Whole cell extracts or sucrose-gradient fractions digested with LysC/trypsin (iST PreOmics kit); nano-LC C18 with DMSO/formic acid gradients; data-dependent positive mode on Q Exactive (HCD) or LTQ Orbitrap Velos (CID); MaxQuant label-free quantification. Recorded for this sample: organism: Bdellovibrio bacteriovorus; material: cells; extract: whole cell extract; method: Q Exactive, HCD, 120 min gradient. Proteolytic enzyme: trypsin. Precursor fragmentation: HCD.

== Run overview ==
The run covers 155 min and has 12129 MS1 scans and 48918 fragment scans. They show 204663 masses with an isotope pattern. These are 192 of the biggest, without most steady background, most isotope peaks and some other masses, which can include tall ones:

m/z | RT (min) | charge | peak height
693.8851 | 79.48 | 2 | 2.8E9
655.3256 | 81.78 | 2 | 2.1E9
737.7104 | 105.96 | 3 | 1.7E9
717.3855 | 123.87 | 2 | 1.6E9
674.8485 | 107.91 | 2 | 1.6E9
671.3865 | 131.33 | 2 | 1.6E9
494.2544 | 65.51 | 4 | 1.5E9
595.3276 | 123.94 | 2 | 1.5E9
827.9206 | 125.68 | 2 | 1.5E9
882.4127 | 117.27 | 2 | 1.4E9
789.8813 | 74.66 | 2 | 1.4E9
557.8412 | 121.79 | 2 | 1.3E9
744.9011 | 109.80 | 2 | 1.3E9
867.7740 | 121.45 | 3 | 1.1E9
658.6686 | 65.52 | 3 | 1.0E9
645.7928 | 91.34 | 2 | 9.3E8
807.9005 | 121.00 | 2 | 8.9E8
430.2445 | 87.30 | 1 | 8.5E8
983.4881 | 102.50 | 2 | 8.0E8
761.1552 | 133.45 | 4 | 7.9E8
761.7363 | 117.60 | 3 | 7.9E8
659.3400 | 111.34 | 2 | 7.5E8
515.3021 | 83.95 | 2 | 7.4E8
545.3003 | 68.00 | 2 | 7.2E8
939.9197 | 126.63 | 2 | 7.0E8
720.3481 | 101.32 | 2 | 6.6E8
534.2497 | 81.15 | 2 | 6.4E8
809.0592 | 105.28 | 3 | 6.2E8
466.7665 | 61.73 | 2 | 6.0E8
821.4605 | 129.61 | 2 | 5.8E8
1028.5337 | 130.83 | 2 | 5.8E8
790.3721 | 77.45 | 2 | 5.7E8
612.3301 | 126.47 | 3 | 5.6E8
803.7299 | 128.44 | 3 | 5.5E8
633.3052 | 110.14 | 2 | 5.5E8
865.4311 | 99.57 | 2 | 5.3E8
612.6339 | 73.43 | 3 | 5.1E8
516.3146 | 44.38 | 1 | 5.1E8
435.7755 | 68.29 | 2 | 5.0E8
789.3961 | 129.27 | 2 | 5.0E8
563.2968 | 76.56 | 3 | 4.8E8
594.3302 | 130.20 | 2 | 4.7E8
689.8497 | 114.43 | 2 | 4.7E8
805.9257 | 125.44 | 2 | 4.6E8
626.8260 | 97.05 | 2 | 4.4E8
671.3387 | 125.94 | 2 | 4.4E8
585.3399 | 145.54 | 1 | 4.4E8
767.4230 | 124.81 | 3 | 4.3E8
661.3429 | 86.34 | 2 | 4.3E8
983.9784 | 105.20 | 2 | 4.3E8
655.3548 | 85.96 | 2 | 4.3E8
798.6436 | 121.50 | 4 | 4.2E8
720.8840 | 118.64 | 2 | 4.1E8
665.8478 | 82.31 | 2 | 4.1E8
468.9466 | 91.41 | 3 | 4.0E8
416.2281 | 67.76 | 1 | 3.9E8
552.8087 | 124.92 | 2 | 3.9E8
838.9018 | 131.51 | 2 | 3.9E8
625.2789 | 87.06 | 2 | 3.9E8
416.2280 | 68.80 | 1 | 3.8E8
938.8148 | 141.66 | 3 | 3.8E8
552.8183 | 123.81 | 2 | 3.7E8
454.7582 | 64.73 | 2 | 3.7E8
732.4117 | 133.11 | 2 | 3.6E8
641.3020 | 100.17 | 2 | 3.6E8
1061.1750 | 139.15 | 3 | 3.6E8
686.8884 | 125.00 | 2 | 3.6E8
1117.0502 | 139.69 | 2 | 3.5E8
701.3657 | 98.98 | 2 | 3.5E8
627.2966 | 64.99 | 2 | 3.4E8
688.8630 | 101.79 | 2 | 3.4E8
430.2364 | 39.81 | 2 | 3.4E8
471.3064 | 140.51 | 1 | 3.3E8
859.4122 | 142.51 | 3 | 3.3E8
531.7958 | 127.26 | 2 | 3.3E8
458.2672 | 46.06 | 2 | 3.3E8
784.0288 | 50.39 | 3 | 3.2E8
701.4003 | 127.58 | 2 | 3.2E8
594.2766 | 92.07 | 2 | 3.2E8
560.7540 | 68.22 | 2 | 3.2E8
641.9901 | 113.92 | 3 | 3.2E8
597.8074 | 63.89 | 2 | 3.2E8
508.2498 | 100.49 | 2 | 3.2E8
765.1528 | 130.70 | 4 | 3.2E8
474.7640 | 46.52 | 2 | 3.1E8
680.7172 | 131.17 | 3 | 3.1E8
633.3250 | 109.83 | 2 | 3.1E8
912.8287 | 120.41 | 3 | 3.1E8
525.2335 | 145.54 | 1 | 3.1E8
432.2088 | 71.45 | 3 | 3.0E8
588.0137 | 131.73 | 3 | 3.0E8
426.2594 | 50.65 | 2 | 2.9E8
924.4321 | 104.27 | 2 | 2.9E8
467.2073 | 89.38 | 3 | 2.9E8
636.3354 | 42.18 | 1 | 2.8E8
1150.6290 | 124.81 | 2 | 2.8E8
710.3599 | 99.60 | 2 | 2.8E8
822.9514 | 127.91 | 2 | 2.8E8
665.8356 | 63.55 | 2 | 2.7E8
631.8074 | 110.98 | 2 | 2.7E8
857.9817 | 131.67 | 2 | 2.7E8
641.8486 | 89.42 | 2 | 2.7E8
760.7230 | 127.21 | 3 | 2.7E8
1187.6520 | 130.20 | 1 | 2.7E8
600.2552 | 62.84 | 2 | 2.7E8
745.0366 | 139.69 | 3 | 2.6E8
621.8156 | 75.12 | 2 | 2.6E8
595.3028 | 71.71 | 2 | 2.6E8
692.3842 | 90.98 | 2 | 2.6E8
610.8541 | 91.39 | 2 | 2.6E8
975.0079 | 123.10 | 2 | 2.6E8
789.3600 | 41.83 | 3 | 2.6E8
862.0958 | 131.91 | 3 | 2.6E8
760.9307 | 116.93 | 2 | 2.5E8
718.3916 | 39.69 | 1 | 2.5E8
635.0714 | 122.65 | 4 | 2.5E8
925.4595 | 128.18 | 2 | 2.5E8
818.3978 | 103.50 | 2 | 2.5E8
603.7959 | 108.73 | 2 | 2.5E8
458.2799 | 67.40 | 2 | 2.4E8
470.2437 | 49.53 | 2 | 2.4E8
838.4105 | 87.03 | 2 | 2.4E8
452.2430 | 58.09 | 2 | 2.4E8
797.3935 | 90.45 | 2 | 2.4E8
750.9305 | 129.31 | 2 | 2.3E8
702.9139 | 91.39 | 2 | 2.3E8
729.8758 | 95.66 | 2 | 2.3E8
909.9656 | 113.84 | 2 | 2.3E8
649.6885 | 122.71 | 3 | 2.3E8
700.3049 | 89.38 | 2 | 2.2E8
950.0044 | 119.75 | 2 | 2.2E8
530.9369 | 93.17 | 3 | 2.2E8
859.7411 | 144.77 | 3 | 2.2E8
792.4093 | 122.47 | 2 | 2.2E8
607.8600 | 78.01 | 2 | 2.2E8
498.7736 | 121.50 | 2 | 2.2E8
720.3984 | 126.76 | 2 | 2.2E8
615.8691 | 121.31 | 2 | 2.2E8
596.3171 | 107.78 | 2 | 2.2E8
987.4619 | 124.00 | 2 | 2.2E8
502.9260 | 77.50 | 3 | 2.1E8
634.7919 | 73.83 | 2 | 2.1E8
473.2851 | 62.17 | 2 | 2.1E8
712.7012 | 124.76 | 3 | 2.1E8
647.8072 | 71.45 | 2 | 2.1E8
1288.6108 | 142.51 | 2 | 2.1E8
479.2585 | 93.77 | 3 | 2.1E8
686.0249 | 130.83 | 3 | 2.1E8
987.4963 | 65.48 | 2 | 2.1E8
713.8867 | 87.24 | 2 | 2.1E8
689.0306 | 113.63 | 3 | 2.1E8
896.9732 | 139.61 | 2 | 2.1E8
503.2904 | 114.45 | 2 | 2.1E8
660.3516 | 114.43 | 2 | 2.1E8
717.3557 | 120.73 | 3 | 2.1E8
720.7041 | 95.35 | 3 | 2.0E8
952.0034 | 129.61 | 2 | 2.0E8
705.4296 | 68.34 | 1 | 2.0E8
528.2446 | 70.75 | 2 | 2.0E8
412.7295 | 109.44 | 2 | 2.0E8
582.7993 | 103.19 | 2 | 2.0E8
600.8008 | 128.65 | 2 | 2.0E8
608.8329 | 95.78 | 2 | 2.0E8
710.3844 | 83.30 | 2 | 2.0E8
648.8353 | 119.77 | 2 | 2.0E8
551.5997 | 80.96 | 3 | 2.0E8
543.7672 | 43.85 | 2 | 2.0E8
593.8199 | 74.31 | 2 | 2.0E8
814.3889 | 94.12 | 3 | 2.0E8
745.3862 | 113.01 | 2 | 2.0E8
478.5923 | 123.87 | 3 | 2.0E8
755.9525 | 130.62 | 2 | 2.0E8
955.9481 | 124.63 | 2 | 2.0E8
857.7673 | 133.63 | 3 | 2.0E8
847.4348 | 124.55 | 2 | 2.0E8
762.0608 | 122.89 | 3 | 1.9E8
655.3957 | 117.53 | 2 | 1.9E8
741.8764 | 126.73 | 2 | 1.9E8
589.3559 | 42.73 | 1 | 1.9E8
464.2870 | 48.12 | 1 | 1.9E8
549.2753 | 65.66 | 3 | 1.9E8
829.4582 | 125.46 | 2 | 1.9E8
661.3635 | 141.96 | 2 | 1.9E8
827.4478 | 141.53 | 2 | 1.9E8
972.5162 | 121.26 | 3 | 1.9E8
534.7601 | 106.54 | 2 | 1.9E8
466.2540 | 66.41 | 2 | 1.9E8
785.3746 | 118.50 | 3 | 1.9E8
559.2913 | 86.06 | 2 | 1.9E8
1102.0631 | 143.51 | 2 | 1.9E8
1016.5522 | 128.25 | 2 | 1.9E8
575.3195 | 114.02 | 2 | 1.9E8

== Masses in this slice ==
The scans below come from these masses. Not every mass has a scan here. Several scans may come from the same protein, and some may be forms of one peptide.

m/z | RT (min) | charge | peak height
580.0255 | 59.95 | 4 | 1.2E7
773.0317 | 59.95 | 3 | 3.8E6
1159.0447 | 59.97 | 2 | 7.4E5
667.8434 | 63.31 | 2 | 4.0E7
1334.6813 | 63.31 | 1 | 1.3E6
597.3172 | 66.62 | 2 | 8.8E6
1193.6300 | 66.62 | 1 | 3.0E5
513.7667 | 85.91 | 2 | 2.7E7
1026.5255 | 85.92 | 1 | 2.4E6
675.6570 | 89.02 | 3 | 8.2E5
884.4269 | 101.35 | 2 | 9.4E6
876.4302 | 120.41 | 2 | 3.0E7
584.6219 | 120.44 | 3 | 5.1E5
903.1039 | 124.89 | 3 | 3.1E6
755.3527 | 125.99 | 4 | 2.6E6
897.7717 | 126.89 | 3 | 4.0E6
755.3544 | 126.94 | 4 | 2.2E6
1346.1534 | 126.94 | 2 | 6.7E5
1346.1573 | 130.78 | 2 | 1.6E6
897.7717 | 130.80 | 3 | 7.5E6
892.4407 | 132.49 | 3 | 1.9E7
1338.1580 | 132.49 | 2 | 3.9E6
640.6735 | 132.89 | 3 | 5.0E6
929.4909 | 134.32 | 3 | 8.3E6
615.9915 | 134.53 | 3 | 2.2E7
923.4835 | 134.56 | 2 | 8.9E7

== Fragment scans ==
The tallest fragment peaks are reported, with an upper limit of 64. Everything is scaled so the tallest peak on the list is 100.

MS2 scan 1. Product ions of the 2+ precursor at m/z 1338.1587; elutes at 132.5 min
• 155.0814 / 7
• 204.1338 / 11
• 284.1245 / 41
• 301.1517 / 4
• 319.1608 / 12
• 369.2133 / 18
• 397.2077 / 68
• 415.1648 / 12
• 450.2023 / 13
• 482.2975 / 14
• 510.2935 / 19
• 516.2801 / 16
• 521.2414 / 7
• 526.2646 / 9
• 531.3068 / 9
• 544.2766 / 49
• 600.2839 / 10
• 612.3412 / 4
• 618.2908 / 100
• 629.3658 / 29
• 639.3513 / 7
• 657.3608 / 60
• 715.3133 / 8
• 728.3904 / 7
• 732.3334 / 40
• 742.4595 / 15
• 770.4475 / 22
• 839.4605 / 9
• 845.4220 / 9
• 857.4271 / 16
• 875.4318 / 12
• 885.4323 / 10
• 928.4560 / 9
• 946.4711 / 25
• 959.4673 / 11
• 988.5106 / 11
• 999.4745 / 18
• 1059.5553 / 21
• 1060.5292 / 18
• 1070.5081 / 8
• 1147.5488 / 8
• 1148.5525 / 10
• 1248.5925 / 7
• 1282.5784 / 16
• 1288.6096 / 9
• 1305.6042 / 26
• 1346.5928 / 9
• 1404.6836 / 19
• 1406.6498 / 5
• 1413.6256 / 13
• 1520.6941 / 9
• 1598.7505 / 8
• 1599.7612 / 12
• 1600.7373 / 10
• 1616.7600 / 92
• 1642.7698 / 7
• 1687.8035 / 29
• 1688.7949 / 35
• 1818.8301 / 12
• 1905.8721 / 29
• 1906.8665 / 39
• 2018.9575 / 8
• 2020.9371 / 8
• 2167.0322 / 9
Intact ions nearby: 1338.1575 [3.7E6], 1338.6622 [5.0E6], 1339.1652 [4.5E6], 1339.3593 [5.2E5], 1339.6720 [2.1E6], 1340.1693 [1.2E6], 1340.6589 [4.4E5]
What it could be:
1) LPGELFISMAPDVGTSTNLNPAMDGK (99%)
From: Pyruvate dehydrogenase E1 component (ace, Q6MQR6)
Identified fragments:
* 155.0814 = int(PG)
* 204.1338 = y2
* 284.1245 = int(PGE)
* 301.1517 = y3-H2O
* 319.1608 = y3
* 369.2133 = a4
* 397.2077 = b4
* 415.1648 = int(MAPD)
* 450.2023 = y4
* 482.2975 = a5
* 510.2935 = b5
* 521.2414 = y5
* 544.2766 = int(PGELF)
* 600.2839 = y6-H2O
* 618.2908 = y6
* 629.3658 = a6
* 639.3513 = b6-H2O
* 657.3608 = b6
* 715.3133 = y7-NH3
* 732.3334 = y7
* 770.4475 = b7
* 839.4605 = b8-H2O
* 845.4220 = y8
* 959.4673 = y9
* 988.5106 = b9
* 1059.5553 = b10
* 1060.5292 = y10
* 1147.5488 = y11
* 1148.5525 = y11 isotope
* 1248.5925 = y12
* 1305.6042 = y13
* 1404.6836 = y14
* 1598.7505 = y16-H2O
* 1599.7612 = y16-NH3
* 1616.7600 = y16
* 1687.8035 = y17
* 1688.7949 = y17 isotope
* 1818.8301 = y18
* 1905.8721 = y19
* 1906.8665 = y19 isotope
* 2018.9575 = y20

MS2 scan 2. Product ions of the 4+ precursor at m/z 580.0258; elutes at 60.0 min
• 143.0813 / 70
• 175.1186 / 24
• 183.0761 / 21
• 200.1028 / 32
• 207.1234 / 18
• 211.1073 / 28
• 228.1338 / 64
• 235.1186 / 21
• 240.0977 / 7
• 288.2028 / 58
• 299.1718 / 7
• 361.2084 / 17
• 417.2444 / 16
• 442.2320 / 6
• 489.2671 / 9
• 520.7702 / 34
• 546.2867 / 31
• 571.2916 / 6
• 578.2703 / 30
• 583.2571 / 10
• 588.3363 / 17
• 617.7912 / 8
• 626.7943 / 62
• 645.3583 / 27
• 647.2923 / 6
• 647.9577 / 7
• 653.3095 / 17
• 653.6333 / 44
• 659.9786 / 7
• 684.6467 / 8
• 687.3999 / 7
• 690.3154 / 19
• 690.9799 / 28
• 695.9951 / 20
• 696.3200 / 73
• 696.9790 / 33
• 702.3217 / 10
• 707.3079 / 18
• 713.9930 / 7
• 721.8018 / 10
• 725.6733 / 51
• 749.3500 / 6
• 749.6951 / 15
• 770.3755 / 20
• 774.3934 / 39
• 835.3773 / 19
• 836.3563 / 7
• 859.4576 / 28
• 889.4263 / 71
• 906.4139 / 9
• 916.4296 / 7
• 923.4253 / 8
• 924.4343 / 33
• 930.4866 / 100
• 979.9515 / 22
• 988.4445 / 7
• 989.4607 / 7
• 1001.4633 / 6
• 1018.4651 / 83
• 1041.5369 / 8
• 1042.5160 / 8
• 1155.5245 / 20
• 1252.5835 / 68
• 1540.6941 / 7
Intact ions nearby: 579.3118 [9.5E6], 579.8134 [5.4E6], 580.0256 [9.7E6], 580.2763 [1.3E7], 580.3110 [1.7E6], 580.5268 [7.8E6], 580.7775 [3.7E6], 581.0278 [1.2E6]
What it could be:
1) AAAQQGNHSSLPHEDEVEELR (99%)
From: Pyruvate dehydrogenase E1 component (ace, Q6MQR6)
Identified fragments:
* 143.0813 = b2
* 175.1186 = y1
* 200.1028 = int(AQ)
* 207.1234 = int(PH-CO)
* 235.1186 = int(PH)
* 288.2028 = y2
* 417.2444 = y3
* 546.2867 = y4
* 578.2703 = y9²⁺
* 617.7912 = y10-H2O²⁺
* 626.7943 = y10²⁺
* 645.3583 = y5
* 725.6733 = y19³⁺
* 749.3500 = y20³⁺
* 770.3755 = y13²⁺
* 774.3934 = y6
* 889.4263 = y7
* 924.4343 = y16²⁺
* 979.9515 = y17-NH3²⁺
* 988.4445 = y17²⁺
* 1018.4651 = y8
* 1155.5245 = y9
* 1252.5835 = y10

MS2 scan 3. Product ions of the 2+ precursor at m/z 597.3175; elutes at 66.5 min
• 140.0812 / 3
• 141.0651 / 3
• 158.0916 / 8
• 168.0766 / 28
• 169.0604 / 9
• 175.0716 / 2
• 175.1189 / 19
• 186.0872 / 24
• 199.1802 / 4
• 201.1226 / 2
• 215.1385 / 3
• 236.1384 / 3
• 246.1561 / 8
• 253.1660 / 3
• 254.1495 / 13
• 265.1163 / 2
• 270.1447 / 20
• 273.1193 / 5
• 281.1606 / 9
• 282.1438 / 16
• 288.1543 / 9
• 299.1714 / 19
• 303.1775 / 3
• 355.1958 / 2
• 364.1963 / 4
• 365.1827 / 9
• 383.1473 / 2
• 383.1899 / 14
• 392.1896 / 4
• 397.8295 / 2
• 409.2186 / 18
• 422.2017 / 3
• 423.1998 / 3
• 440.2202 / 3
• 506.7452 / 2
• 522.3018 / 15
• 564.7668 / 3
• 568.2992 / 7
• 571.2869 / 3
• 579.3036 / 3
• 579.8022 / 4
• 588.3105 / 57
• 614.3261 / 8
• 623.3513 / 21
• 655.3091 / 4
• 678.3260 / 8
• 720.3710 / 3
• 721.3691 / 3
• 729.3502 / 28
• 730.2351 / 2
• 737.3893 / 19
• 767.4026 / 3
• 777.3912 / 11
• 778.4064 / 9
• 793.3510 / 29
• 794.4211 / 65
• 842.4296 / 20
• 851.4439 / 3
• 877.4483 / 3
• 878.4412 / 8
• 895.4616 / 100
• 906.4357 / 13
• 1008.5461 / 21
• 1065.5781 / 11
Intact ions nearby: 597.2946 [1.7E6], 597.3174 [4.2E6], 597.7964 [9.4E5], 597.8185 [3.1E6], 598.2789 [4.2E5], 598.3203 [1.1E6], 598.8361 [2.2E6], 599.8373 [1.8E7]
What it could be:
1) QGITGNTLYAR (99%)
From: Pyruvate dehydrogenase E1 component (ace, Q6MQR6)
Identified fragments:
* 158.0916 = a2
* 168.0766 = b2-H2O
* 169.0604 = b2-NH3
* 175.1189 = y1
* 186.0872 = b2
* 215.1385 = int(IT)
* 246.1561 = y2
* 273.1193 = int(TGN)
* 281.1606 = b3-H2O
* 282.1438 = b3-NH3
* 299.1714 = b3
* 303.1775 = y5-H2O²⁺
* 383.1899 = b4-NH3
* 392.1896 = y3-NH3
* 409.2186 = y3
* 522.3018 = y4
* 571.2869 = b6
* 588.3105 = parent-H2O²⁺
* 623.3513 = y5
* 655.3091 = b7-NH3
* 720.3710 = y6-NH3
* 737.3893 = y6
* 767.4026 = b8-H2O
* 777.3912 = y7-NH3
* 794.4211 = y7
* 877.4483 = y8-H2O
* 878.4412 = y8-NH3
* 895.4616 = y8
* 1008.5461 = y9
* 1065.5781 = y10

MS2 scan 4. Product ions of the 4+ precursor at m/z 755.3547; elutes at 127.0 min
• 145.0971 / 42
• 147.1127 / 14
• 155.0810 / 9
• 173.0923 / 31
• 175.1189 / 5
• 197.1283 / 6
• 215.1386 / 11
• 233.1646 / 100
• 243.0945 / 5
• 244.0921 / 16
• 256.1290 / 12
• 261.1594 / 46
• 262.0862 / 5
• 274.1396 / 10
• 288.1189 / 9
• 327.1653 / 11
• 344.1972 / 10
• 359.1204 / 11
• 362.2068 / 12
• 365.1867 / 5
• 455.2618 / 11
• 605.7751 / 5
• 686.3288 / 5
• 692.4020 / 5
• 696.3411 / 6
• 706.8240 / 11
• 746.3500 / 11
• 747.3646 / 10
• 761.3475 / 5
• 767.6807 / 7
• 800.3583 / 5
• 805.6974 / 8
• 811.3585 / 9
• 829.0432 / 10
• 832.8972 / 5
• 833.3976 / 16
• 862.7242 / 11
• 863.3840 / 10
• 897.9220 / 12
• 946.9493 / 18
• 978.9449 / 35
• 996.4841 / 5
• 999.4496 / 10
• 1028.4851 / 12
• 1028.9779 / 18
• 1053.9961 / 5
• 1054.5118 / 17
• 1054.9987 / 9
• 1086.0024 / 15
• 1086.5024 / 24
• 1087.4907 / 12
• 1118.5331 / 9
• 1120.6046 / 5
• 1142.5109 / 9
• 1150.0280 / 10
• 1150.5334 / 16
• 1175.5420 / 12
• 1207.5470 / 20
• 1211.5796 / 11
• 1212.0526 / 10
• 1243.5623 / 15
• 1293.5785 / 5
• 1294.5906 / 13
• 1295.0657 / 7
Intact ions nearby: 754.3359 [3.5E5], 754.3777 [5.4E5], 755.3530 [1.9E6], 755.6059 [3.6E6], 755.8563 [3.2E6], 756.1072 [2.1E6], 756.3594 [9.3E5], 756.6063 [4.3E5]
What it could be:
1) FLTATADQDVYEALRDFGGHDMM(ox)SLAK (55%)
2) FLTATADQDVYEALRDFGGHDM(ox)MSLAK (45%)
From: Pyruvate dehydrogenase E1 component (ace, Q6MQR6)
Identified fragments, assuming the first:
* 147.1127 = y1
* 233.1646 = a2
* 256.1290 = int(TAT-H2O)
* 261.1594 = b2
* 274.1396 = int(TAT)
* 288.1189 = int(TAD)
* 344.1972 = b3-H2O
* 359.1204 = int(DQD)
* 362.2068 = b3
* 696.3411 = y6
* 747.3646 = y7-CH4SO
* 829.0432 = y22³⁺
* 832.8972 = y15²⁺
* 862.7242 = y23³⁺
* 946.9493 = y17-CH4SO²⁺
* 978.9449 = y17²⁺
* 996.4841 = y18-CH4SO²⁺
* 1028.4851 = y18²⁺
* 1028.9779 = y18²⁺ isotope
* 1053.9961 = y19-CH4SO²⁺
* 1086.0024 = y19²⁺
* 1086.5024 = y19²⁺ isotope
* 1150.0280 = y20²⁺
* 1150.5334 = y20²⁺ isotope
* 1175.5420 = y21-CH4SO²⁺
* 1207.5470 = y21²⁺
* 1293.5785 = y23²⁺

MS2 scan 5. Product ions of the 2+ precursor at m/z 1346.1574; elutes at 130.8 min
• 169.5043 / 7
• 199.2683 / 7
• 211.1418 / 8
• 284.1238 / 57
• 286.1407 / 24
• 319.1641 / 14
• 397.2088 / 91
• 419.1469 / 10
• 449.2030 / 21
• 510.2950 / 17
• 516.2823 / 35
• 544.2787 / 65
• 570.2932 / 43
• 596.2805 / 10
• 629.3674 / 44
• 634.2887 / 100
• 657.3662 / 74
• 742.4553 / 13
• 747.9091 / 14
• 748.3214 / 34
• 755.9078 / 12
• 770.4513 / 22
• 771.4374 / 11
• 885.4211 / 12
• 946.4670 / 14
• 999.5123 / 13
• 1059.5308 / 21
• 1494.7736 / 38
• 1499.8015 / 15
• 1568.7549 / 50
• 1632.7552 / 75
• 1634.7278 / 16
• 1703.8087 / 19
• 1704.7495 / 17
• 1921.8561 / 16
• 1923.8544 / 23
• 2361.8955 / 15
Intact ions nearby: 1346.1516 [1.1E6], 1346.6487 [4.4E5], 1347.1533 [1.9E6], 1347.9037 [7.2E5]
Relative to scan 1, this peptide measures about 16.00 Da heavier. The peaks in common include scan 1's b4, b5, b6, b7 and y3. Moved by the same mass: that scan's y6 to 634.2887, y7 to 748.3214, y16 to 1632.7552, y17 to 1703.8087, y19 to 1921.8561.
What it could be:
1) LPGELFISMAPDVGTSTNLNPAM(ox)DGK (90%)
From: Pyruvate dehydrogenase E1 component (ace, Q6MQR6)
Identified fragments:
* 211.1418 = b2
* 284.1238 = int(PGE)
* 319.1641 = y3
* 397.2088 = b4
* 510.2950 = b5
* 544.2787 = int(PGELF)
* 570.2932 = y6-CH4SO
* 629.3674 = a6
* 634.2887 = y6
* 657.3662 = b6
* 742.4553 = a7
* 748.3214 = y7
* 770.4513 = b7
* 1568.7549 = y16-CH4SO
* 1632.7552 = y16
* 1703.8087 = y17
* 1921.8561 = y19

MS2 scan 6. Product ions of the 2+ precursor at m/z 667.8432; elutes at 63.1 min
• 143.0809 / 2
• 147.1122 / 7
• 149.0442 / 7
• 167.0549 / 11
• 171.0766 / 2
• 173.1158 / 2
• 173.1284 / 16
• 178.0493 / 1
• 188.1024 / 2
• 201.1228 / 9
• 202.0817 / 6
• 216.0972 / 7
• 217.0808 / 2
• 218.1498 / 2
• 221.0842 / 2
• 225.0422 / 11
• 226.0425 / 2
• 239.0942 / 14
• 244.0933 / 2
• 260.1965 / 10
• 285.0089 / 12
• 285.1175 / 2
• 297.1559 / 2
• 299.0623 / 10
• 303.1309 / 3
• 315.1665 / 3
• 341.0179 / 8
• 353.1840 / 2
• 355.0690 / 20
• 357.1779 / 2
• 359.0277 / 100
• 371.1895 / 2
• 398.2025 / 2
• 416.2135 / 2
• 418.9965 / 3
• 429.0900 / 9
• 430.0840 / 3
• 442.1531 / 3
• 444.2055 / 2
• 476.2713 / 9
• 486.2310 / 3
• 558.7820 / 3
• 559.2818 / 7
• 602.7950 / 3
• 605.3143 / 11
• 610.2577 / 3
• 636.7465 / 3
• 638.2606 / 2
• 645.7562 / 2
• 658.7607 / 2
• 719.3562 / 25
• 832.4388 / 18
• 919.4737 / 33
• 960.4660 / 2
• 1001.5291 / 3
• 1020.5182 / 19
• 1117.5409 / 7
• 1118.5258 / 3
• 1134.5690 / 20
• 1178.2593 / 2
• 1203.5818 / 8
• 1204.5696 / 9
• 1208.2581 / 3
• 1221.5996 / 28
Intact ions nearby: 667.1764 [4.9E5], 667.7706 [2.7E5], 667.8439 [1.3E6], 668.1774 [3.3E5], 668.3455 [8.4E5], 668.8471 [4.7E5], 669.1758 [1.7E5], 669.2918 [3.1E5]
What it could be:
1) ISNTSLNESELK (99%)
From: Pyruvate dehydrogenase E1 component (ace, Q6MQR6)
Identified fragments:
* 147.1122 = y1
* 173.1284 = a2
* 188.1024 = int(NT-CO)
* 201.1228 = b2
* 202.0817 = int(SN)
* 216.0972 = int(NT)
* 217.0808 = int(ES)
* 244.0933 = int(NE)
* 260.1965 = y2
* 285.1175 = int(SNT-H2O)
* 297.1559 = b3-H2O
* 303.1309 = int(SNT)
* 315.1665 = b3
* 357.1779 = int(LNE)
* 398.2025 = b4-H2O
* 416.2135 = b4
* 444.2055 = int(SLNE)
* 476.2713 = y4
* 558.7820 = y10-H2O²⁺
* 605.3143 = y5
* 719.3562 = y6
* 832.4388 = y7
* 919.4737 = y8
* 1020.5182 = y9
* 1117.5409 = y10-NH3
* 1134.5690 = y10
* 1203.5818 = y11-H2O
* 1204.5696 = y11-NH3
* 1221.5996 = y11

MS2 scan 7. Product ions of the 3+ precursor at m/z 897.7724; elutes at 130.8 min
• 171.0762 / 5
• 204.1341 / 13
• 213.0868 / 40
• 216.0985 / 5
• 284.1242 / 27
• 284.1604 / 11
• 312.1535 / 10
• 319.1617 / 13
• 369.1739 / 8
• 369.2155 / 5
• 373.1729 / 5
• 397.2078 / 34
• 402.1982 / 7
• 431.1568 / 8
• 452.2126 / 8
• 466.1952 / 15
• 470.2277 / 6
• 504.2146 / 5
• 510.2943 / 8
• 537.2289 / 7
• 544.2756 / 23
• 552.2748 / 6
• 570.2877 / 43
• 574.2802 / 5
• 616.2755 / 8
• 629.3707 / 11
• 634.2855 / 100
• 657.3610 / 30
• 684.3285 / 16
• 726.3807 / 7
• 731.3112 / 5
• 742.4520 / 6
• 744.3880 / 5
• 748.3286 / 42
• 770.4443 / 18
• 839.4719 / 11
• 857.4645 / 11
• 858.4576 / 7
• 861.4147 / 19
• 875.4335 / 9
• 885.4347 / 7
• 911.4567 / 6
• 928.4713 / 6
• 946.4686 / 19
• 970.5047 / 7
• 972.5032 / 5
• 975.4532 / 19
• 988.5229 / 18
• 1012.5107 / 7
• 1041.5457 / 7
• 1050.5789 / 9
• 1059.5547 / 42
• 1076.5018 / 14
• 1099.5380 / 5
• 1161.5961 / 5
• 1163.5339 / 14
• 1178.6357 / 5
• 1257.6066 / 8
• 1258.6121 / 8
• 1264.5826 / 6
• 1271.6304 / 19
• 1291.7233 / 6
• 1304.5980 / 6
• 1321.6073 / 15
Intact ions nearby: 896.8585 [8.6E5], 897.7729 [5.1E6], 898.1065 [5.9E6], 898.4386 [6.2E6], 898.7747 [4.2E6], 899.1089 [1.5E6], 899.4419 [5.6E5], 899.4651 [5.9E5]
Same neutral mass as scan 5, in a different charge state and at about the same time. The peaks in common include scan 5's b4, b5, b6, b7, y3, y6 and y7.
What it could be:
1) LPGELFISMAPDVGTSTNLNPAM(ox)DGK (99%)
From: Pyruvate dehydrogenase E1 component (ace, Q6MQR6)
Identified fragments:
* 204.1341 = y2
* 213.0868 = int(PD)
* 216.0985 = int(TN)
* 284.1242 = int(PGE)
* 312.1535 = int(PDV)
* 319.1617 = y3
* 369.1739 = int(PDVG)
* 369.2155 = a4
* 373.1729 = int(DVGT)
* 397.2078 = b4
* 402.1982 = y4-CH4SO
* 431.1568 = int(PAM(ox)D)
* 466.1952 = y4
* 470.2277 = int(PDVGT)
* 510.2943 = b5
* 537.2289 = y5
* 544.2756 = int(PGELF)
* 570.2877 = y6-CH4SO
* 616.2755 = y6-H2O
* 634.2855 = y6
* 657.3610 = b6
* 684.3285 = y7-CH4SO
* 742.4520 = a7
* 748.3286 = y7
* 770.4443 = b7
* 839.4719 = b8-H2O
* 861.4147 = y8
* 911.4567 = y9-CH4SO
* 970.5047 = b9-H2O
* 975.4532 = y9
* 988.5229 = b9
* 1012.5107 = y10-CH4SO
* 1041.5457 = b10-H2O
* 1059.5547 = b10
* 1076.5018 = y10
* 1099.5380 = y11-CH4SO
* 1163.5339 = y11
* 1257.6066 = y13-CH4SO
* 1258.6121 = y13-CH4SO isotope
* 1264.5826 = y12
* 1271.6304 = b12
* 1321.6073 = y13

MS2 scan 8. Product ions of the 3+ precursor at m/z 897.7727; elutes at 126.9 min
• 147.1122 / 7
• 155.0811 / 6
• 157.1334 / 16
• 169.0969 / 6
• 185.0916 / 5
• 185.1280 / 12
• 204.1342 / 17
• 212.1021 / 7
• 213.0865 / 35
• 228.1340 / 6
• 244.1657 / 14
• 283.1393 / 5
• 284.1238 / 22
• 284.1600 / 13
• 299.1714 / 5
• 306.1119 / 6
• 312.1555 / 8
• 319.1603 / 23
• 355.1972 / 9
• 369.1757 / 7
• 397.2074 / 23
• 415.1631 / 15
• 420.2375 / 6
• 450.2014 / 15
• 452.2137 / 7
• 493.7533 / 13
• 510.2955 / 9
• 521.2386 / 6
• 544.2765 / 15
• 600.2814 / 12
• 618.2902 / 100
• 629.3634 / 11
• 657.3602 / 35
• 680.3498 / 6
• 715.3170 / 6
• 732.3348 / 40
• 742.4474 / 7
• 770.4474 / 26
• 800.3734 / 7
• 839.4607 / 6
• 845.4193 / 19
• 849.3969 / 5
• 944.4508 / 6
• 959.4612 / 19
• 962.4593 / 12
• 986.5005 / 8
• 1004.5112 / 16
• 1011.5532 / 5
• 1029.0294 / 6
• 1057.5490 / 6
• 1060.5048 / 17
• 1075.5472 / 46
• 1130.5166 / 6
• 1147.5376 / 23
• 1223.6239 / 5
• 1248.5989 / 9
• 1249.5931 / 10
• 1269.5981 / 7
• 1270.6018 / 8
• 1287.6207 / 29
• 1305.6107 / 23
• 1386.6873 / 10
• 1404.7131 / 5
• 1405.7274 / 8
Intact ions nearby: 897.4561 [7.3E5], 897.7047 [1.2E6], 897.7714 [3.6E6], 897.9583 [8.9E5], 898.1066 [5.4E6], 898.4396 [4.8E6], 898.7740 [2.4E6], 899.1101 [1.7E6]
Same precursor as scan 7, but 4 min earlier. A modification may sit on another residue here, which would move the fragments between the two sites. The peaks in common include that scan's b4, b5, b6, b7, y2 and y3.
What it could be:
1) LPGELFISM(ox)APDVGTSTNLNPAMDGK (99%)
From: Pyruvate dehydrogenase E1 component (ace, Q6MQR6)
Identified fragments:
* 147.1122 = y1
* 155.0811 = int(PG)
* 169.0969 = int(AP)
* 185.0916 = int(PD-CO)
* 204.1342 = y2
* 212.1021 = int(NP)
* 213.0865 = int(PD)
* 228.1340 = int(NL)
* 283.1393 = int(NPA)
* 284.1238 = int(PGE)
* 306.1119 = int(SM(ox)A)
* 312.1555 = int(PDV)
* 319.1603 = y3
* 369.1757 = int(PDVG)
* 397.2074 = b4
* 415.1631 = int(PAMD)
* 450.2014 = y4
* 510.2955 = b5
* 521.2386 = y5
* 544.2765 = int(PGELF)
* 600.2814 = y6-H2O
* 618.2902 = y6
* 629.3634 = a6
* 657.3602 = b6
* 732.3348 = y7
* 742.4474 = a7
* 770.4474 = b7
* 800.3734 = y16-NH3²⁺
* 839.4607 = b8-H2O
* 845.4193 = y8
* 959.4612 = y9
* 986.5005 = b9-H2O
* 1004.5112 = b9
* 1011.5532 = b10-CH4SO
* 1057.5490 = b10-H2O
* 1060.5048 = y10
* 1075.5472 = b10
* 1130.5166 = y11-NH3
* 1147.5376 = y11
* 1223.6239 = b12-CH4SO
* 1248.5989 = y12
* 1249.5931 = y12 isotope
* 1287.6207 = b12
* 1305.6107 = y13
* 1386.6873 = b13

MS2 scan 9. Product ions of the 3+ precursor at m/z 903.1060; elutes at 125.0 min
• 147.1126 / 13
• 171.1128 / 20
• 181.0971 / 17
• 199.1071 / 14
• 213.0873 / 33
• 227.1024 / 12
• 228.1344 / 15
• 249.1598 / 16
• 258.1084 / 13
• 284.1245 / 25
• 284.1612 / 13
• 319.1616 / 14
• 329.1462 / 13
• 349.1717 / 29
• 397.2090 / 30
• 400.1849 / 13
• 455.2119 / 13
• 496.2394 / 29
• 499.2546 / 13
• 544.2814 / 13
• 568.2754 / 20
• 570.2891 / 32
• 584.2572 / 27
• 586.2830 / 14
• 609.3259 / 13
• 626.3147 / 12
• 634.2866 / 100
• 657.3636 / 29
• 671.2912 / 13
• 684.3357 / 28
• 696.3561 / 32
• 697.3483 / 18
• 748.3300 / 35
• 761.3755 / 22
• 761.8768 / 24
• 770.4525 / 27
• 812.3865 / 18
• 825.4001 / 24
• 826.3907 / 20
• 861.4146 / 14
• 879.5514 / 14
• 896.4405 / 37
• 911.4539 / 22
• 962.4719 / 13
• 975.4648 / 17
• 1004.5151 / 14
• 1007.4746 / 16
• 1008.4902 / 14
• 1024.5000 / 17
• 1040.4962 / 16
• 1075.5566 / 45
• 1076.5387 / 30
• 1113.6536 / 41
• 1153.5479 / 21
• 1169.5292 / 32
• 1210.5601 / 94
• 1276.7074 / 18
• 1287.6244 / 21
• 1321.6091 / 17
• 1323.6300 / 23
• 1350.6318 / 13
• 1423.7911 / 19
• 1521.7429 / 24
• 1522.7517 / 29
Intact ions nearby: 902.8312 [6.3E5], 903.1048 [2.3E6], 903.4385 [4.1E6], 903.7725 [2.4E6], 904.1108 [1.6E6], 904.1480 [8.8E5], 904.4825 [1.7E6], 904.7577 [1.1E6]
Against scan 5, the neutral mass is about 16.00 Da heavier. Recurring here: scan 5's b4, b6, b7, y3, y6 and y7.
What it could be:
1) LPGELFISM(ox)APDVGTSTNLNPAM(ox)DGK (98%)
From: Pyruvate dehydrogenase E1 component (ace, Q6MQR6)
Identified fragments:
* 147.1126 = y1
* 284.1245 = int(PGE)
* 319.1616 = y3
* 397.2090 = b4
* 544.2814 = int(PGELF)
* 570.2891 = y6-CH4SO
* 634.2866 = y6
* 657.3636 = b6
* 684.3357 = y7-CH4SO
* 748.3300 = y7
* 770.4525 = b7
* 861.4146 = y8
* 911.4539 = y9-CH4SO
* 975.4648 = y9
* 1004.5151 = b9
* 1075.5566 = b10
* 1287.6244 = b12
* 1321.6091 = y13

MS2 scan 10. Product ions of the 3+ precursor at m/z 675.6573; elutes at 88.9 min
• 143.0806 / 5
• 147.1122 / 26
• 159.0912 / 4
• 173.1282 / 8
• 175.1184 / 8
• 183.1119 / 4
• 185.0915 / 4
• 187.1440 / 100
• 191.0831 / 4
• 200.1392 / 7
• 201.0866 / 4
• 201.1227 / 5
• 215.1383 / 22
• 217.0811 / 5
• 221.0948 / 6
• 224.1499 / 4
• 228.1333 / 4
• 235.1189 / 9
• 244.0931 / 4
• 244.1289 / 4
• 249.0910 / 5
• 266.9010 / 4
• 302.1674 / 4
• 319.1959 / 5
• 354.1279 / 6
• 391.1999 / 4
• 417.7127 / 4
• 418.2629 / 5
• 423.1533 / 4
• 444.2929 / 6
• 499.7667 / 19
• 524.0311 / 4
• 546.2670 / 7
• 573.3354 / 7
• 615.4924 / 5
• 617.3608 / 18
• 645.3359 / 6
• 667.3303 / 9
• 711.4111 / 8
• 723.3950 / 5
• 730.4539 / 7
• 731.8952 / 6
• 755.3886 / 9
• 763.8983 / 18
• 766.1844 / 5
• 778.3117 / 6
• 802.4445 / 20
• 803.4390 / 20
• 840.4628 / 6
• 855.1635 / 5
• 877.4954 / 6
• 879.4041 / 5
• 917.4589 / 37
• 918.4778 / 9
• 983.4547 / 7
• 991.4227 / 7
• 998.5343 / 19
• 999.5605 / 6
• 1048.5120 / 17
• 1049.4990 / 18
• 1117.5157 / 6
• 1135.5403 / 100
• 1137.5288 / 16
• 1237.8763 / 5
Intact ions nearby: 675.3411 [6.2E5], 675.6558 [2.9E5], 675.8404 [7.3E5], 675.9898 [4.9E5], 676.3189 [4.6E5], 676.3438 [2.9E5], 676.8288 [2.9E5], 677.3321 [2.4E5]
What it could be:
1) M(ox)TSYPHTQWM(ox)LGQLTAK (90%)
From: Pyruvate dehydrogenase E1 component (ace, Q6MQR6)
Identified fragments:
* 147.1122 = y1
* 159.0912 = W immonium
* 185.0915 = b2-CH4SO
* 200.1392 = y2-H2O
* 201.1227 = y2-NH3
* 221.0948 = a2
* 249.0910 = b2
* 302.1674 = y3-NH3
* 319.1959 = y3
* 617.3608 = y6
* 730.4539 = y7
* 731.8952 = y13-CH4SO²⁺
* 755.3886 = y13-NH3²⁺
* 763.8983 = y13²⁺
* 877.4954 = y8
* 999.5605 = y9-CH4SO
Probable second peptide in the scan: TISMDQTEGLVR (2+, m/z 675.34): y1 175.1184, b2 215.1383, y4 444.2929, y5 573.3354, y7 802.4445, y9 1048.5120, y10 1135.5403

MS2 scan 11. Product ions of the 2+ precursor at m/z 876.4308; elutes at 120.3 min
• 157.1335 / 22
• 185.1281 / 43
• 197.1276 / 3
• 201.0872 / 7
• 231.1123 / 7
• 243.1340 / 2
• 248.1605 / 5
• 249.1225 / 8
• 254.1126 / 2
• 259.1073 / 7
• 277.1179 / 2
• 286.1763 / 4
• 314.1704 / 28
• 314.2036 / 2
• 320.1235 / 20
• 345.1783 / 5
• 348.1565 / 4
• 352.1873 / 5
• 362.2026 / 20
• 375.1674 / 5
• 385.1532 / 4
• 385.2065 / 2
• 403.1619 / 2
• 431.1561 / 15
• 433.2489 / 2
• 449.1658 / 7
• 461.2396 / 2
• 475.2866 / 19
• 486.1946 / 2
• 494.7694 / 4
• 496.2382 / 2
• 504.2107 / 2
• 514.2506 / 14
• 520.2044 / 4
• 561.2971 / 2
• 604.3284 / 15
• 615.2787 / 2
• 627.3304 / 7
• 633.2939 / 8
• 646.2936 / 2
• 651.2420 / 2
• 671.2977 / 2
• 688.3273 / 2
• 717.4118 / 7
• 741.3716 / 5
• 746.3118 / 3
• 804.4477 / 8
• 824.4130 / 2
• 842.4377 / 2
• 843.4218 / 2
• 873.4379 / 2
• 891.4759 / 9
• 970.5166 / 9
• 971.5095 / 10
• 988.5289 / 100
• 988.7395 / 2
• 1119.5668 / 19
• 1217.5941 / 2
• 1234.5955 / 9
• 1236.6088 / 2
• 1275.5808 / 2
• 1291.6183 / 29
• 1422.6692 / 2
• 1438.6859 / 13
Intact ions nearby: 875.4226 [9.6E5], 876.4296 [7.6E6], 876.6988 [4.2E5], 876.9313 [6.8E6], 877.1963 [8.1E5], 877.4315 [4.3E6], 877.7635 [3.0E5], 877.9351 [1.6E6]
What it could be:
1) LAEFGDMPSSLEINTK (99%)
From: Pyruvate dehydrogenase E1 component (ace, Q6MQR6)
Identified fragments:
* 157.1335 = a2
* 185.1281 = b2
* 201.0872 = int(AE)
* 243.1340 = int(LE)
* 248.1605 = y2
* 249.1225 = int(EF-CO)
* 259.1073 = int(EF-H2O)
* 277.1179 = int(EF)
* 286.1763 = a3
* 314.1704 = b3
* 320.1235 = int(FGD)
* 345.1783 = y3-NH3
* 348.1565 = int(AEF)
* 362.2026 = y3
* 385.2065 = int(PSSL)
* 403.1619 = int(MPSS)
* 431.1561 = int(DMPS)
* 449.1658 = int(EFGD)
* 461.2396 = b4
* 475.2866 = y4
* 494.7694 = y9²⁺
* 514.2506 = int(PSSLE)
* 604.3284 = y5
* 615.2787 = b6-H2O
* 627.3304 = int(PSSLEI)
* 717.4118 = y6
* 746.3118 = b7-H2O
* 804.4477 = y7
* 891.4759 = y8
* 970.5166 = y9-H2O
* 971.5095 = y9-NH3
* 988.5289 = y9
* 1119.5668 = y10
* 1234.5955 = y11
* 1291.6183 = y12
* 1438.6859 = y13

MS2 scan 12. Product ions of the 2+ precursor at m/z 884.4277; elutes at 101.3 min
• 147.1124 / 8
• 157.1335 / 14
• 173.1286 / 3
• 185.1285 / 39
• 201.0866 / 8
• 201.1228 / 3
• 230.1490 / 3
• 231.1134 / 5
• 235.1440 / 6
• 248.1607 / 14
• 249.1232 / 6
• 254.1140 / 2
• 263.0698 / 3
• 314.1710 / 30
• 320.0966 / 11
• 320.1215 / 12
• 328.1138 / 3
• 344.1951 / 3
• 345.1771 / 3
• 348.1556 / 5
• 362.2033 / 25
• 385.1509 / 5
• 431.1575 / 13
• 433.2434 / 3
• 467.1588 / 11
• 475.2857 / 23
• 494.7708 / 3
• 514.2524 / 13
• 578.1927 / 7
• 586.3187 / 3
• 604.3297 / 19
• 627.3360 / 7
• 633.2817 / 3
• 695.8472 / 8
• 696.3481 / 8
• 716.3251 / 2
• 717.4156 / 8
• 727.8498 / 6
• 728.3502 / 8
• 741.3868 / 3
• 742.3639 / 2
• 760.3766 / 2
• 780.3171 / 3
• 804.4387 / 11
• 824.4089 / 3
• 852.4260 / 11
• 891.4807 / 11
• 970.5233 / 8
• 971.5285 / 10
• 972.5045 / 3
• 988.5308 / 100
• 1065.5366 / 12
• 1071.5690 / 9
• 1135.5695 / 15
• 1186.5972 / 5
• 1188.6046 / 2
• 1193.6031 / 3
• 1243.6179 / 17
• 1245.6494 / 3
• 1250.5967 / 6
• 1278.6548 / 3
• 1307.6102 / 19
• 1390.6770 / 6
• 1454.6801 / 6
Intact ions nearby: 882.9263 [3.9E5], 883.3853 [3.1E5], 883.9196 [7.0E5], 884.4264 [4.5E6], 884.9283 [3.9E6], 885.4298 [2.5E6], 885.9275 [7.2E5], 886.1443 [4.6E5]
Compared with scan 11, the neutral mass is about 15.99 Da heavier. Recurring here: that scan's y3, y4, y5, y6, y7, y8, y9 and y9²⁺. Shifted by that mass: that scan's y10 to 1135.5695, y11 to 1250.5967, y12 to 1307.6102, y13 to 1454.6801.
What it could be:
1) LAEFGDM(ox)PSSLEINTK (99%)
From: Pyruvate dehydrogenase E1 component (ace, Q6MQR6)
Identified fragments:
* 147.1124 = y1
* 157.1335 = a2
* 173.1286 = int(SL-CO)
* 185.1285 = b2
* 201.0866 = int(AE)
* 201.1228 = int(SL)
* 230.1490 = y2-H2O
* 248.1607 = y2
* 263.0698 = int(DM(ox))
* 314.1710 = b3
* 320.1215 = int(FGD)
* 344.1951 = y3-H2O
* 345.1771 = y3-NH3
* 348.1556 = int(AEF)
* 362.2033 = y3
* 467.1588 = int(FGDM(ox))
* 475.2857 = y4
* 494.7708 = y9²⁺
* 514.2524 = int(PSSLE)
* 586.3187 = y5-H2O
* 604.3297 = y5
* 627.3360 = int(PSSLEI)
* 633.2817 = b6
* 695.8472 = y13-CH4SO²⁺
* 696.3481 = y13-CH4SO²⁺ isotope
* 716.3251 = b7-CH4SO
* 717.4156 = y6
* 727.8498 = y13²⁺
* 728.3502 = y13²⁺ isotope
* 780.3171 = b7
* 804.4387 = y7
* 852.4260 = parent-CH4SO²⁺
* 891.4807 = y8
* 970.5233 = y9-H2O
* 988.5308 = y9
* 1071.5690 = y10-CH4SO
* 1135.5695 = y10
* 1186.5972 = y11-CH4SO
* 1243.6179 = y12-CH4SO
* 1250.5967 = y11
* 1307.6102 = y12
* 1390.6770 = y13-CH4SO
* 1454.6801 = y13

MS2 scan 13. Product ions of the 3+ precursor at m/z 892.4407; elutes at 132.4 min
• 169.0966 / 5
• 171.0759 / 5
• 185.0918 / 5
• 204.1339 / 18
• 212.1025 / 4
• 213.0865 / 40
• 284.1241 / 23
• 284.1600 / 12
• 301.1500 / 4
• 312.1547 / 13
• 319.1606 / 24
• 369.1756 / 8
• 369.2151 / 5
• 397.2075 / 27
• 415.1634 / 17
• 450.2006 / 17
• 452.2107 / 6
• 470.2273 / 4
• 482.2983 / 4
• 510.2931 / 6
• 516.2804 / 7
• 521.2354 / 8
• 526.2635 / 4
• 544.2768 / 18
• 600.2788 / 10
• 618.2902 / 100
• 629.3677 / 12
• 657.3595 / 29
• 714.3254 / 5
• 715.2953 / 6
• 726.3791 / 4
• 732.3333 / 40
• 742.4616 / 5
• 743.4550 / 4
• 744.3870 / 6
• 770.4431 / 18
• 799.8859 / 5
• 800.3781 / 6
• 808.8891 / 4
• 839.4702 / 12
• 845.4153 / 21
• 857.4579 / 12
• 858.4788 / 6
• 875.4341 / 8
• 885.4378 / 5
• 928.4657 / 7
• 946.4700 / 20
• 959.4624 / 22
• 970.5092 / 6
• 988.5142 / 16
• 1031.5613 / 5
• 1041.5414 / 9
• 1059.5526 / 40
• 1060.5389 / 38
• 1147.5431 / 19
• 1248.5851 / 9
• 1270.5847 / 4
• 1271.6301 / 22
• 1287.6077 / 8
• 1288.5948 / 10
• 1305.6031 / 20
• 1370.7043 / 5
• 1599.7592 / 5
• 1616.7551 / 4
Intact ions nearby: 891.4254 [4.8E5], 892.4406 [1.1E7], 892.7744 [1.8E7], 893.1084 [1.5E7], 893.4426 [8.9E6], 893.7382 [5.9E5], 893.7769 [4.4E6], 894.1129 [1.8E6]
The same neutral mass as scan 1, in a different charge state and at about the same time. Recurring here: scan 1's y6, y7, y8, y9, y11, y12, y13 and y16.
What it could be:
1) LPGELFISMAPDVGTSTNLNPAMDGK (99%)
From: Pyruvate dehydrogenase E1 component (ace, Q6MQR6)
Identified fragments:
* 169.0966 = int(AP)
* 185.0918 = int(PD-CO)
* 204.1339 = y2
* 212.1025 = int(NP)
* 213.0865 = int(PD)
* 284.1241 = int(PGE)
* 301.1500 = y3-H2O
* 312.1547 = int(PDV)
* 319.1606 = y3
* 369.1756 = int(PDVG)
* 369.2151 = a4
* 397.2075 = b4
* 415.1634 = int(MAPD)
* 450.2006 = y4
* 470.2273 = int(PDVGT)
* 482.2983 = a5
* 510.2931 = b5
* 521.2354 = y5
* 544.2768 = int(PGELF)
* 600.2788 = y6-H2O
* 618.2902 = y6
* 629.3677 = a6
* 657.3595 = b6
* 714.3254 = y7-H2O
* 732.3333 = y7
* 770.4431 = b7
* 808.8891 = y16²⁺
* 839.4702 = b8-H2O
* 845.4153 = y8
* 959.4624 = y9
* 970.5092 = b9-H2O
* 988.5142 = b9
* 1031.5613 = a10
* 1041.5414 = b10-H2O
* 1059.5526 = b10
* 1147.5431 = y11
* 1248.5851 = y12
* 1271.6301 = b12
* 1287.6077 = y13-H2O
* 1305.6031 = y13
* 1370.7043 = b13
* 1616.7551 = y16

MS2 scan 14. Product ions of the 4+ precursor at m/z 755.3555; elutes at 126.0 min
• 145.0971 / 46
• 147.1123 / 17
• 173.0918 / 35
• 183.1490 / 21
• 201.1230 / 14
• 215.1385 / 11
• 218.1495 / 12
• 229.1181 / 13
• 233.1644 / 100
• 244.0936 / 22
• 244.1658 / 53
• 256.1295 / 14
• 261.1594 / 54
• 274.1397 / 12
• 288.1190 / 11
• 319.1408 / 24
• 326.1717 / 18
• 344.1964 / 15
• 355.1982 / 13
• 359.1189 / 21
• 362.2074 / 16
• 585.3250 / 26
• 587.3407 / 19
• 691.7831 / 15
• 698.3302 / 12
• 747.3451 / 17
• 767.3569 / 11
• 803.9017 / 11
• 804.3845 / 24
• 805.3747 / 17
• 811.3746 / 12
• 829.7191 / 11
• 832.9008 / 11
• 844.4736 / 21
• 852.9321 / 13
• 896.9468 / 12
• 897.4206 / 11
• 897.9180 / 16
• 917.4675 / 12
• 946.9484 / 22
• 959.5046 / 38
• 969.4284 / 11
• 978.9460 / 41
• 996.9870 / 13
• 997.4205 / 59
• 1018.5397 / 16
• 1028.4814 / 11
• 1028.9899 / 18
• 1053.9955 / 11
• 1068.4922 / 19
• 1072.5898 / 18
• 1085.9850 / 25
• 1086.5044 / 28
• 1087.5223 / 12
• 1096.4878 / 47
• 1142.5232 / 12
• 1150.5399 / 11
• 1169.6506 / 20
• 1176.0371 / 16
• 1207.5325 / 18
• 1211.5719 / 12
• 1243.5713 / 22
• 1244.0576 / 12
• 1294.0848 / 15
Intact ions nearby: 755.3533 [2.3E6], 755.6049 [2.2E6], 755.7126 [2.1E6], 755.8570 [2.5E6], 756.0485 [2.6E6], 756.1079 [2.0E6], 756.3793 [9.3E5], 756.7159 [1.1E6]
What it could be:
1) FLTATADQDVYEALRDFGGHDMM(ox)SLAK (50%)
2) FLTATADQDVYEALRDFGGHDM(ox)MSLAK (40%)
From: Pyruvate dehydrogenase E1 component (ace, Q6MQR6)
Identified fragments, assuming the first:
* 147.1123 = y1
* 201.1230 = y2-NH3
* 218.1495 = y2
* 233.1644 = a2
* 256.1295 = int(TAT-H2O)
* 261.1594 = b2
* 274.1397 = int(TAT)
* 288.1190 = int(TAD)
* 344.1964 = b3-H2O
* 359.1189 = int(DQD)
* 362.2074 = b3
* 805.3747 = y21³⁺
* 811.3746 = y7
* 832.9008 = y15²⁺
* 897.4206 = y16²⁺
* 897.9180 = y16²⁺ isotope
* 946.9484 = y17-CH4SO²⁺
* 978.9460 = y17²⁺
* 1028.4814 = y18²⁺
* 1028.9899 = y18²⁺ isotope
* 1053.9955 = y19-CH4SO²⁺
* 1085.9850 = y19²⁺
* 1207.5325 = y21²⁺

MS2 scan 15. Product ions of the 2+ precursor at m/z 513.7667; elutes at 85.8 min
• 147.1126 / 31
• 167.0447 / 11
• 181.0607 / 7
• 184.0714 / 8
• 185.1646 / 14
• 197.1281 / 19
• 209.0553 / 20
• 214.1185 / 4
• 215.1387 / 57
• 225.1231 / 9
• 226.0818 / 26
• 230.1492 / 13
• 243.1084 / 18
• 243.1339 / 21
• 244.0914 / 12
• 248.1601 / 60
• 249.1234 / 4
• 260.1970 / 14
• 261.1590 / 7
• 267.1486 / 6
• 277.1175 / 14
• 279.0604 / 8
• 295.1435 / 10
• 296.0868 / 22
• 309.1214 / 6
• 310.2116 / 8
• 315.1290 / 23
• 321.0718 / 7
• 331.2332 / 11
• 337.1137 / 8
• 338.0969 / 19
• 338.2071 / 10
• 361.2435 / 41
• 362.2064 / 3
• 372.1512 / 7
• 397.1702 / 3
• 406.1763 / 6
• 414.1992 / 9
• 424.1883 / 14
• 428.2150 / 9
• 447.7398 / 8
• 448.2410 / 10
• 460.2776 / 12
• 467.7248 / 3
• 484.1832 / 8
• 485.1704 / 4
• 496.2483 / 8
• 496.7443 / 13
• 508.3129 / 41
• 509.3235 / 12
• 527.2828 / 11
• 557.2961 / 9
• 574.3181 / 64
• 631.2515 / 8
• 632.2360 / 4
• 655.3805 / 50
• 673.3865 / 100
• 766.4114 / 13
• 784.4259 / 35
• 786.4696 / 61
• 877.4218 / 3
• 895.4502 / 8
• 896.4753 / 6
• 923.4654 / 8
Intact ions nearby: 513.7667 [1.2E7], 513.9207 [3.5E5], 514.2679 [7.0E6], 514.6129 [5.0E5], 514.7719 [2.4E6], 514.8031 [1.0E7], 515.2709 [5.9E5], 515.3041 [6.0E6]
What it could be:
1) NQEFFLTK (99%)
From: Pyruvate dehydrogenase E1 component (ace, Q6MQR6)
Identified fragments:
* 147.1126 = y1
* 226.0818 = b2-NH3
* 230.1492 = y2-H2O
* 243.1084 = b2
* 248.1601 = y2
* 361.2435 = y3
* 362.2064 = int(FLT)
* 372.1512 = b3
* 406.1763 = int(EFF-H2O)
* 424.1883 = int(EFF)
* 447.7398 = y7-H2O²⁺
* 508.3129 = y4
* 655.3805 = y5
* 766.4114 = y6-H2O
* 784.4259 = y6
* 895.4502 = y7-NH3

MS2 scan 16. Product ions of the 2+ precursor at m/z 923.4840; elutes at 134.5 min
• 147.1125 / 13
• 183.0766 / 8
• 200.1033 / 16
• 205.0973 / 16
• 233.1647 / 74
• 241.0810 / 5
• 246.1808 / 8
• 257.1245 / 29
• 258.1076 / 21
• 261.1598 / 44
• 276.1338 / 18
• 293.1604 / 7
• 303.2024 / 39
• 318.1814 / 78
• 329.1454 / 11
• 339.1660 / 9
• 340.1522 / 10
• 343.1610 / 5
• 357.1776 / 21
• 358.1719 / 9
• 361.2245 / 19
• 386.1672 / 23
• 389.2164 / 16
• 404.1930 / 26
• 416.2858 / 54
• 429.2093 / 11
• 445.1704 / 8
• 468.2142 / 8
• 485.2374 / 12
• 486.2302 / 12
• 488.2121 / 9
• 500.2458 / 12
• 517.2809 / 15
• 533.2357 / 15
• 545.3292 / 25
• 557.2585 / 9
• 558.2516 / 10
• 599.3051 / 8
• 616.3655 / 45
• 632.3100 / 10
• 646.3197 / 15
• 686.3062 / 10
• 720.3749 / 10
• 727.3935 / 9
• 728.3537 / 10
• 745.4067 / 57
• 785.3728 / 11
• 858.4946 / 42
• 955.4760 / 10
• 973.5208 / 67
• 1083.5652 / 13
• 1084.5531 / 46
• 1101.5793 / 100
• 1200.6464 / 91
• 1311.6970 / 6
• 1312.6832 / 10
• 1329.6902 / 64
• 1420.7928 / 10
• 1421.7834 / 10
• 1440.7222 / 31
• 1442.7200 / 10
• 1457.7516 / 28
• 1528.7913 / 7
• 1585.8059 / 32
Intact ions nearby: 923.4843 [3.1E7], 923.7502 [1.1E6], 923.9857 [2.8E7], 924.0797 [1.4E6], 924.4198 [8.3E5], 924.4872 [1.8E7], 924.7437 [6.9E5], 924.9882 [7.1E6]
What it could be:
1) IFGAQEVQDIEAELGVK (99%)
From: Pyruvate dehydrogenase E1 component (ace, Q6MQR6)
Identified fragments:
* 147.1125 = y1
* 200.1033 = int(AQ)
* 205.0973 = int(FG)
* 233.1647 = a2
* 246.1808 = y2
* 257.1245 = int(GAQ)
* 258.1076 = int(QE)
* 261.1598 = b2
* 276.1338 = int(FGA)
* 303.2024 = y3
* 318.1814 = b3
* 329.1454 = int(AQE)
* 339.1660 = int(QEV-H2O)
* 343.1610 = int(VQD)
* 357.1776 = int(QEV)
* 361.2245 = a4
* 386.1672 = int(GAQE)
* 389.2164 = b4
* 404.1930 = int(FGAQ)
* 416.2858 = y4
* 485.2374 = int(QEVQ)
* 500.2458 = b5-NH3
* 517.2809 = b5
* 545.3292 = y5
* 616.3655 = y6
* 646.3197 = b6
* 720.3749 = y13-H2O²⁺
* 727.3935 = y7-H2O
* 728.3537 = b7-NH3
* 745.4067 = y7
* 858.4946 = y8
* 973.5208 = y9
* 1084.5531 = y10-NH3
* 1200.6464 = y11
* 1329.6902 = y12
* 1440.7222 = y13-NH3
* 1457.7516 = y13
* 1528.7913 = y14
* 1585.8059 = y15

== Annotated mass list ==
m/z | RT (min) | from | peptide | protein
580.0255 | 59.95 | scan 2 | AAAQQGNHSSLPHEDEVEELR | ace
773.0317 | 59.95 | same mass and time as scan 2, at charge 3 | AAAQQGNHSSLPHEDEVEELR | ace
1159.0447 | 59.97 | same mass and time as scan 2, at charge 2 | AAAQQGNHSSLPHEDEVEELR | ace
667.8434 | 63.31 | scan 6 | ISNTSLNESELK | ace
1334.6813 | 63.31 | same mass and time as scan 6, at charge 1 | ISNTSLNESELK | ace
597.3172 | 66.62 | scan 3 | QGITGNTLYAR | ace
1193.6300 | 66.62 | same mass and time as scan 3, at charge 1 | QGITGNTLYAR | ace
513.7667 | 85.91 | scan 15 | NQEFFLTK | ace
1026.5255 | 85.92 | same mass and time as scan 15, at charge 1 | NQEFFLTK | ace
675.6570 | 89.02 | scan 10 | M(ox)TSYPHTQWM(ox)LGQLTAK | ace
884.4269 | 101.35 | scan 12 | LAEFGDM(ox)PSSLEINTK | ace
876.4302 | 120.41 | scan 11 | LAEFGDMPSSLEINTK | ace
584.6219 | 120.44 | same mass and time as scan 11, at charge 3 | LAEFGDMPSSLEINTK | ace
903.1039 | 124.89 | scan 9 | LPGELFISM(ox)APDVGTSTNLNPAM(ox)DGK | ace
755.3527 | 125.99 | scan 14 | FLTATADQDVYEALRDFGGHDMM(ox)SLAK (site uncertain) | ace
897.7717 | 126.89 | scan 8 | LPGELFISM(ox)APDVGTSTNLNPAMDGK | ace
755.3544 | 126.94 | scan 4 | FLTATADQDVYEALRDFGGHDMM(ox)SLAK (site uncertain) | ace
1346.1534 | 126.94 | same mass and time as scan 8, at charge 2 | LPGELFISM(ox)APDVGTSTNLNPAMDGK | ace
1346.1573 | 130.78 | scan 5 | LPGELFISMAPDVGTSTNLNPAM(ox)DGK | ace
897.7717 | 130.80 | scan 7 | LPGELFISMAPDVGTSTNLNPAM(ox)DGK | ace
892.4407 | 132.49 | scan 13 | LPGELFISMAPDVGTSTNLNPAMDGK | ace
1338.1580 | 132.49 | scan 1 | LPGELFISMAPDVGTSTNLNPAMDGK | ace
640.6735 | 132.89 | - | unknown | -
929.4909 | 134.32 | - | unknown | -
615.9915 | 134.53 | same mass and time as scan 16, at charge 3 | IFGAQEVQDIEAELGVK | ace
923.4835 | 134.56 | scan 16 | IFGAQEVQDIEAELGVK | ace

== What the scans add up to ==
- Scans 1, 2, 3, 4, 5, 6, 7, 8, 9, 10, 11, 12, 13, 14, 15 and 16: 9 peptides of Pyruvate dehydrogenase E1 component (ace, Q6MQR6). These scans cover residues 304-330, 357-377, 380-390, 422-462, 466-477 and 492-534 of its 938 residues.